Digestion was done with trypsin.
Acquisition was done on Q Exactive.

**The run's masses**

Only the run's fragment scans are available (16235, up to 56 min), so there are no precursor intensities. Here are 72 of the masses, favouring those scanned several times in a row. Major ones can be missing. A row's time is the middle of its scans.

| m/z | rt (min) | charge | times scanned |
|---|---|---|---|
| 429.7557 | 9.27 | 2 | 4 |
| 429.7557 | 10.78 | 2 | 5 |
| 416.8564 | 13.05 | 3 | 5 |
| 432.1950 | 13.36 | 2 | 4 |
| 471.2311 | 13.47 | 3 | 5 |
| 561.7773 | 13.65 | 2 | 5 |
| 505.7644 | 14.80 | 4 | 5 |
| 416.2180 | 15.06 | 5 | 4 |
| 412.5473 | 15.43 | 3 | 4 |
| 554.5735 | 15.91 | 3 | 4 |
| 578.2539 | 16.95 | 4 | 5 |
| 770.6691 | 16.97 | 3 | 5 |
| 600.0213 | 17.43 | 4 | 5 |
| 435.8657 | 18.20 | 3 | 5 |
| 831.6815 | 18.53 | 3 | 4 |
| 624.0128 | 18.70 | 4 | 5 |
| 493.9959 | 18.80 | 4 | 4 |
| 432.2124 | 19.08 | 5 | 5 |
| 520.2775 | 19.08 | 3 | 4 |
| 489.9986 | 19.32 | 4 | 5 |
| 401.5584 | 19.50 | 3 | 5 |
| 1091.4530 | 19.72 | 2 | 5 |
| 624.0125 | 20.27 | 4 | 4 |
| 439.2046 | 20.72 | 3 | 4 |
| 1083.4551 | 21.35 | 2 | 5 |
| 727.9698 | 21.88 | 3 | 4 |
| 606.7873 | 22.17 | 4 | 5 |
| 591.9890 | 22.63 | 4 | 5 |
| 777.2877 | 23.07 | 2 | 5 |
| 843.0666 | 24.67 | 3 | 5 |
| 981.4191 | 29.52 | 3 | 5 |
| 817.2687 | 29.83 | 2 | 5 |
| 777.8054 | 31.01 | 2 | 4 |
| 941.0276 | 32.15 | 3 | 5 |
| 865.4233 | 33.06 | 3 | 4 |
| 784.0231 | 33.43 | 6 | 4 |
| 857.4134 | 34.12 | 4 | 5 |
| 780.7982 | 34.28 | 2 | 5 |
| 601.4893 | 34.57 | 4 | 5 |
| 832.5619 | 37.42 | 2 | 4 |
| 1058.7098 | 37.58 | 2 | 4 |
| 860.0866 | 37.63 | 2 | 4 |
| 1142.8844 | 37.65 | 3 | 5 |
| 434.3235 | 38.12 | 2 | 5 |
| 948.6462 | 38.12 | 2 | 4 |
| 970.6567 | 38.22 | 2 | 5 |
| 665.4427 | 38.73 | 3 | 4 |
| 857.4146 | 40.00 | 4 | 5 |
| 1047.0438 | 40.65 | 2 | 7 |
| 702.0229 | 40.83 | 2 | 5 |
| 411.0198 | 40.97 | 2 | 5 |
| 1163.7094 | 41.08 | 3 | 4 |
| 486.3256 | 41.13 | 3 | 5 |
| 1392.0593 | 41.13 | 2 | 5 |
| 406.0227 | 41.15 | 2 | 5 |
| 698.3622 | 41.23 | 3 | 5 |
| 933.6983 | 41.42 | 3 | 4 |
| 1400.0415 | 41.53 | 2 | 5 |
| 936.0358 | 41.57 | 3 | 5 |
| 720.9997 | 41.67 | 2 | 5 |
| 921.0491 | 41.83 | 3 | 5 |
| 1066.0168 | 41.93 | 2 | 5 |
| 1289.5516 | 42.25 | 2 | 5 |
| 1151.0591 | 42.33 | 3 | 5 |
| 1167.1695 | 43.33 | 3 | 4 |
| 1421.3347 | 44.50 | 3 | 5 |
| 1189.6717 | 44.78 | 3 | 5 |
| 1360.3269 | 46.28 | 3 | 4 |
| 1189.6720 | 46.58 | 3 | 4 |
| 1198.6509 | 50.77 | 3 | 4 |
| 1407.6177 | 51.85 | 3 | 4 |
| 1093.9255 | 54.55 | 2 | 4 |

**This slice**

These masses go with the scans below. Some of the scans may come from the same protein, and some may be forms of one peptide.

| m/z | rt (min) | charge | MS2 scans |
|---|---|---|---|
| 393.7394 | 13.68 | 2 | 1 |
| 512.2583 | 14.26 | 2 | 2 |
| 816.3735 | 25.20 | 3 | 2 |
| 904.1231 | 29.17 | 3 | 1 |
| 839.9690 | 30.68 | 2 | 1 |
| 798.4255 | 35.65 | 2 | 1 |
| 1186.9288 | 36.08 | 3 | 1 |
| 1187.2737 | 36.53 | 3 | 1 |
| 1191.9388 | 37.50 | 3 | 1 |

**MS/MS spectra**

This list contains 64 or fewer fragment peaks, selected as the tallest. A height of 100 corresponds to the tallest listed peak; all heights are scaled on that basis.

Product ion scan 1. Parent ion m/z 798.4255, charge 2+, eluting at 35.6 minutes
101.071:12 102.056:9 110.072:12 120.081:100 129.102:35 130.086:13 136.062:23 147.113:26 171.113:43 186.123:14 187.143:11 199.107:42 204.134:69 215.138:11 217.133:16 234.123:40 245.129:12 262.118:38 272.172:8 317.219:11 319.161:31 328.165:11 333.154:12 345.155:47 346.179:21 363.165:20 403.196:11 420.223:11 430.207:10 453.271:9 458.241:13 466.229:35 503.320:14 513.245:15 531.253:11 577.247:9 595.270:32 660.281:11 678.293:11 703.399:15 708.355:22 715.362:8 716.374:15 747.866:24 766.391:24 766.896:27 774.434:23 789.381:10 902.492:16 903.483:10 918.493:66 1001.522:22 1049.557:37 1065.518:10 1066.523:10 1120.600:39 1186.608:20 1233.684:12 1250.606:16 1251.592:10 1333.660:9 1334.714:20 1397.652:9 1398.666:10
Likeliest peptide: NFTLAFQAAESVGIK
ID confidence: highly likely
Annotation:
147.113: y1
317.219: y3
503.320: y5
703.399: y7
774.434: y8
902.492: y9
1049.557: y10
1120.600: y11
1233.684: y12
1334.714: y13
262.118: b2
363.165: b3
129.102: y1-H2O
130.086: y1-NH3
345.155: b3-H2O
458.241: b4-H2O
234.123: a2
101.071: imm. Q
102.056: imm. E
120.081: imm. F

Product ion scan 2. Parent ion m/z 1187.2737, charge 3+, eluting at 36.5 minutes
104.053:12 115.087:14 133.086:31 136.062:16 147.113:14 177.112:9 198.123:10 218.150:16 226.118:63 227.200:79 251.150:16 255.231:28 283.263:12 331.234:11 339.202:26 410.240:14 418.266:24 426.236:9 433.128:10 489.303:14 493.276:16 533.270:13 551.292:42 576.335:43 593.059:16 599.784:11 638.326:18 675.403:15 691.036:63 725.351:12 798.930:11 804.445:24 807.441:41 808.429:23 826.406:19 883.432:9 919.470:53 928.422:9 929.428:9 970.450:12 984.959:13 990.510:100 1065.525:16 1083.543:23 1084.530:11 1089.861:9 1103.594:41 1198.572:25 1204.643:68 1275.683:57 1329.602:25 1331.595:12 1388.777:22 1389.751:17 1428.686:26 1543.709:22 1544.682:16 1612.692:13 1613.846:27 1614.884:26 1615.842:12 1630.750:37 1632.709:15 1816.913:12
Likeliest peptide: HLSNVSSTGSIDMVDSPQLATLADEVSASLAKQGK with an M+3 precursor
ID confidence: highly likely
Annotation:
147.113: y1
251.150: b2
551.292: b5
638.326: b6
725.351: b7
826.406: b8
883.432: b9
970.450: b10
1083.543: b11
1198.572: b12
599.784: b12 2+
1329.602: b13
1428.686: b14
1543.709: b15
1630.750: b16
928.422: b18 2+
984.959: b19 2+
1065.525: b11-H2O
533.270: b11-H2O 2+
339.202: internal PQL
410.240: internal PQLA
426.236: internal SPQL
104.053: imm. M

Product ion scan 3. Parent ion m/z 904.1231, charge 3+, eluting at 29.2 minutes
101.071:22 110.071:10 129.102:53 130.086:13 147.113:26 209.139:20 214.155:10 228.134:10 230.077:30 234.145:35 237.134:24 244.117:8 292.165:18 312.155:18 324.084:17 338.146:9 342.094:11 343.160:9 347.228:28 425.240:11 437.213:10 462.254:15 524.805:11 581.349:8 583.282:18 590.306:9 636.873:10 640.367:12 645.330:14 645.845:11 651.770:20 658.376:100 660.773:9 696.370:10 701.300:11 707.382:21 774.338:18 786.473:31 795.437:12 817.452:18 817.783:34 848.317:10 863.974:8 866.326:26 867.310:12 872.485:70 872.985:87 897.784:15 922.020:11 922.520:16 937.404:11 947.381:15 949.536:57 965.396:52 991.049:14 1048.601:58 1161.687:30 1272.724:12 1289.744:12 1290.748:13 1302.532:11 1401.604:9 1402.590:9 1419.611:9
Likeliest peptide: DNIKHVPGRGS[Phospho]VQIVY[Phospho]KPVDLSK with an M+1 precursor
ID confidence: highly likely
Annotation:
147.113: y1
234.145: y2
347.228: y3
462.254: y4
658.376: y6
786.473: y7
230.077: b2
343.160: b3
707.382: b6
129.102: y1-H2O
130.086: y1-NH3
640.367: y6-H2O
590.306: b5-H2O
897.784: precursor-H2O 3+
312.155: internal PVD
425.240: internal PVDL
101.071: imm. Q
110.071: imm. H

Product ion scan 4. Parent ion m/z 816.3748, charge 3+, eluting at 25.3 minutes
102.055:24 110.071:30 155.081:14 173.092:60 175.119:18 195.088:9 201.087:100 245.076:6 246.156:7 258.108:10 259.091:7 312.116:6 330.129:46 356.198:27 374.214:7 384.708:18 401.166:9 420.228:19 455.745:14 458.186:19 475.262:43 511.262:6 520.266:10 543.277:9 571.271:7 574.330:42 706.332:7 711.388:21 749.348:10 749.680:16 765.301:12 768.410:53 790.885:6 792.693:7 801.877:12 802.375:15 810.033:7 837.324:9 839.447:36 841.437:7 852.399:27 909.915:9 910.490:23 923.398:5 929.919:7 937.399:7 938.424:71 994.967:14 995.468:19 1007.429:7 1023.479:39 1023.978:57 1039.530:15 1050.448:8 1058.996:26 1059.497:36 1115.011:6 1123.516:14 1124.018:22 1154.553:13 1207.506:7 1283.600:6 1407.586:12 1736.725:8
Likeliest peptide: AEEAGIGDTPNQE[Dehydrated]DQAAGHVTQAR
ID confidence: about even
Next best: AEEAGIGDTPNQED[Dehydrated]QAAGHVTQAR (about even)
The site of the modification is ambiguous.
Annotation, assuming the first:
175.119: y1
246.156: y2
374.214: y3
475.262: y4
574.330: y5
711.388: y6
356.198: y6 2+
768.410: y7
384.708: y7 2+
839.447: y8
420.228: y8 2+
910.490: y9
455.745: y9 2+
802.375: y15 2+
995.468: y19 2+
1023.978: y20 2+
1059.497: y21 2+
1124.018: y22 2+
749.680: y22 3+
792.693: y23 3+
201.087: b2
330.129: b3
401.166: b4
458.186: b5
571.271: b6
1736.725: b18
937.399: b19 2+
511.262: y10-NH3 2+
929.919: y18-H2O 2+
1115.011: y22-H2O 2+
312.116: b3-H2O
173.092: a2
543.277: a6
195.088: internal GH
258.108: internal EAG
259.091: internal EE
102.055: imm. E
110.071: imm. H

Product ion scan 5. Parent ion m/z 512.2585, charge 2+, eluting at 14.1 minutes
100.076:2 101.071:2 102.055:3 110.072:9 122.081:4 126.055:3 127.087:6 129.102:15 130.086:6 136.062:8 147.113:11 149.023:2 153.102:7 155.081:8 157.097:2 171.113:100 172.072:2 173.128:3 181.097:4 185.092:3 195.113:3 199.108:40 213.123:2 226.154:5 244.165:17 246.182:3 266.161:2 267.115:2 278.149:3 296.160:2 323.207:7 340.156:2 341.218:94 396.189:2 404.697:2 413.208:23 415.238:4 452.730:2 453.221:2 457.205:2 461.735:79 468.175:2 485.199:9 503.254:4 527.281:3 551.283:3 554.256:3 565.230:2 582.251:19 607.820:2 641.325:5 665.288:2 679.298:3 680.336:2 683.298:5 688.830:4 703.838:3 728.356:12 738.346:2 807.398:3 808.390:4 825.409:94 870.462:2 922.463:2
Likeliest peptide: TPPGSGE[Carbamidomethyl]PPK
ID confidence: about even
Annotation:
147.113: y1
244.165: y2
341.218: y3
527.281: y4
728.356: y7
825.409: y8
413.208: y8 2+
922.463: y9
461.735: y9 2+
199.108: b2
296.160: b3
683.298: b7
129.102: y1-H2O
130.086: y1-NH3
226.154: y2-H2O
323.207: y3-H2O
807.398: y8-H2O
808.390: y8-NH3
404.697: y8-NH3 2+
452.730: y9-H2O 2+
453.221: y9-NH3 2+
181.097: b2-H2O
278.149: b3-H2O
665.288: b7-H2O
171.113: a2
503.254: precursor-H2O 2+
127.087: internal PG-CO
155.081: internal PG
195.113: internal PP
396.189: internal PPGSG
485.199: internal PGSGE[Carbamidomethyl]
582.251: internal PPGSGE[Carbamidomethyl]

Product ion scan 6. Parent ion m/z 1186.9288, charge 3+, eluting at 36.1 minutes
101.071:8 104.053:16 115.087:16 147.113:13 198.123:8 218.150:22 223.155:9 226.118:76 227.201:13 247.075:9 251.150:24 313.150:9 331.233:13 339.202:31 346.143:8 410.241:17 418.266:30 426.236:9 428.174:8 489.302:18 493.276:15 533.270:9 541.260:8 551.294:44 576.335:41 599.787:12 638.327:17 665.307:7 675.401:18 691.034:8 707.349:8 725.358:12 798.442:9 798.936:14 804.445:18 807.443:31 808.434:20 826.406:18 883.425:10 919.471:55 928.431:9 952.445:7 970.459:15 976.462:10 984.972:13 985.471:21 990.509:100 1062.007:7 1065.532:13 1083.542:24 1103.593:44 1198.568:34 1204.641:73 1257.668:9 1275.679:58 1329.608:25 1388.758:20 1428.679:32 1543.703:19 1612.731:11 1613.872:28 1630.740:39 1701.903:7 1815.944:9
Likeliest peptide: HLSNVSSTGSIDMVDSPQLATLADEVSASLAKQGK with an M+2 precursor
ID confidence: highly likely
Next best: HLSNVSSTGSIDMVDSPQLATLADEVSASLAKQ[Deamidated]GK with an M+1 precursor (less likely)
The 1 Da shift has two readings: isotope or deamidation.
Annotation, assuming the first:
147.113: y1
251.150: b2
551.294: b5
638.327: b6
725.358: b7
826.406: b8
883.425: b9
970.459: b10
1083.542: b11
1198.568: b12
599.787: b12 2+
1329.608: b13
665.307: b13 2+
1428.679: b14
1543.703: b15
1630.740: b16
928.431: b18 2+
984.972: b19 2+
707.349: b7-H2O
952.445: b10-H2O
1065.532: b11-H2O
533.270: b11-H2O 2+
1612.731: b16-H2O
976.462: b19-NH3 2+
1062.007: b21-H2O 2+
223.155: a2
313.150: internal SPQ
339.202: internal PQL
346.143: internal DMV
410.241: internal PQLA
426.236: internal SPQL
428.174: internal DSPQ
101.071: imm. Q
104.053: imm. M
985.471: b19 2+ 13C

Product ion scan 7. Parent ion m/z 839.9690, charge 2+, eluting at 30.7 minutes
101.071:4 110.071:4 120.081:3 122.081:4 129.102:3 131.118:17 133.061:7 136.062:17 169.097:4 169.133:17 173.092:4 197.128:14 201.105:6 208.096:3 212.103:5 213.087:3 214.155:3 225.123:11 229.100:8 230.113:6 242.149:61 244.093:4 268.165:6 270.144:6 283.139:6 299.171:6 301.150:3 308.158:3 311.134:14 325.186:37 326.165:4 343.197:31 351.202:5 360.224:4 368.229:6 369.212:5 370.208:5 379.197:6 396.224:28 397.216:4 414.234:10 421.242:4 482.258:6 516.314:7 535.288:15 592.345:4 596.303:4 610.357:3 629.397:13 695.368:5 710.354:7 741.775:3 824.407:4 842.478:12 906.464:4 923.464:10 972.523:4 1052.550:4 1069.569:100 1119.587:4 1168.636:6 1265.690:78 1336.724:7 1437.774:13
Likeliest peptide: LQTAPVPMPDLKNVR
ID confidence: almost certain
Annotation:
516.314: y4
629.397: y5
421.242: y7 2+
972.523: y8
1069.569: y9
535.288: y9 2+
1168.636: y10
1265.690: y11
1336.724: y12
1437.774: y13
242.149: b2
343.197: b3
414.234: b4
610.357: b6
1052.550: y9-NH3
225.123: b2-NH3
325.186: b3-H2O
326.165: b3-NH3
396.224: b4-H2O
592.345: b6-H2O
214.155: a2
169.097: internal AP
169.133: internal PV-CO
173.092: internal TA
197.128: internal PV
201.105: internal PM-CO
212.103: internal QT-H2O
213.087: internal PD
229.100: internal PM
230.113: internal QT
268.165: internal APV
270.144: internal TAP
283.139: internal QTA-H2O
301.150: internal QTA
369.212: internal TAPV
101.071: imm. Q

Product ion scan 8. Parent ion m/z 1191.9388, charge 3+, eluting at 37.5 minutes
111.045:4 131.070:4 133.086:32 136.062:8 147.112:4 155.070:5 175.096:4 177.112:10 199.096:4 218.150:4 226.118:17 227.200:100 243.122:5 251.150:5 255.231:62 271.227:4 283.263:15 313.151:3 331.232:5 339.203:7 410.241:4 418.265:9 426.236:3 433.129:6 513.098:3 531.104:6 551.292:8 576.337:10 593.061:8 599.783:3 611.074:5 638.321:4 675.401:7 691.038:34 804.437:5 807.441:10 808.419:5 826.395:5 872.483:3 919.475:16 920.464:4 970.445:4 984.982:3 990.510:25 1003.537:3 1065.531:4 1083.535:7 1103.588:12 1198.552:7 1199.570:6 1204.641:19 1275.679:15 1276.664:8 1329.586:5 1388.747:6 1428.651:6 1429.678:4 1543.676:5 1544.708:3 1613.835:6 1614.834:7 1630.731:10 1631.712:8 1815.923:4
Likeliest peptide: HLSNVSSTGSIDMVDSP[Oxidation]QLATLADEVSASLAKQGK with an M+1 precursor
ID confidence: highly likely
Annotation:
147.112: y1
251.150: b2
551.292: b5
638.321: b6
826.395: b8
970.445: b10
1083.535: b11
1198.552: b12
599.783: b12 2+
1329.586: b13
1428.651: b14
1543.676: b15
1630.731: b16
872.483: y9-NH3
1065.531: b11-H2O

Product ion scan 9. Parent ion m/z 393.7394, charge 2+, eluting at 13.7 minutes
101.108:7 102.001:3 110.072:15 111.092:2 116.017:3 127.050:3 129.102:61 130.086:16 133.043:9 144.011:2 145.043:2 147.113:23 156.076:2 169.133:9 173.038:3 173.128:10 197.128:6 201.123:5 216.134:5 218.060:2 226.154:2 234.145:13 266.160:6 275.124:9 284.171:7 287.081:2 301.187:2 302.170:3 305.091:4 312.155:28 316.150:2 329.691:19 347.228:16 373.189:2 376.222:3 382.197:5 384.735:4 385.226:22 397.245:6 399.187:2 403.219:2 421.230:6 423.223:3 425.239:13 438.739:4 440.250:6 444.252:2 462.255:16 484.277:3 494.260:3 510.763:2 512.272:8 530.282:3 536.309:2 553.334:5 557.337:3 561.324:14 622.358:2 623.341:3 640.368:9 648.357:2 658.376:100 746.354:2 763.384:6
Likeliest peptide: KPVVTDK
ID confidence: highly likely
Annotation:
147.113: y1
462.255: y4
561.324: y5
658.376: y6
329.691: y6 2+
226.154: b2
640.368: b6
129.102: y1-H2O
130.086: y1-NH3
622.358: b6-H2O
623.341: b6-NH3
101.108: a1
384.735: precursor-H2O 2+
385.226: precursor-NH3 2+
169.133: internal PV-CO
173.128: internal VT-CO
197.128: internal PV
201.123: internal VT
316.150: internal VTD
397.245: internal PVVT
512.272: internal PVVTD

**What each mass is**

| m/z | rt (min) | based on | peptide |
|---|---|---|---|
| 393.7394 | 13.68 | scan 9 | KPVVTDK |
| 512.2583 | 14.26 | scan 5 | TPPGSGE[Carbamidomethyl]PPK (uncertain) |
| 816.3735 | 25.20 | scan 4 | AEEAGIGDTPNQE[Dehydrated]DQAAGHVTQAR (site uncertain) |
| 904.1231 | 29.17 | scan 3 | DNIKHVPGRGS[Phospho]VQIVY[Phospho]KPVDLSK with an M+1 precursor |
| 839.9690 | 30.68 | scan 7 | LQTAPVPMPDLKNVR |
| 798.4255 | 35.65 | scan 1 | NFTLAFQAAESVGIK |
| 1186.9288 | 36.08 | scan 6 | HLSNVSSTGSIDMVDSPQLATLADEVSASLAKQGK with an M+2 precursor |
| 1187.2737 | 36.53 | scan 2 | HLSNVSSTGSIDMVDSPQLATLADEVSASLAKQGK with an M+3 precursor |
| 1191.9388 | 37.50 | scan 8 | HLSNVSSTGSIDMVDSP[Oxidation]QLATLADEVSASLAKQGK with an M+1 precursor |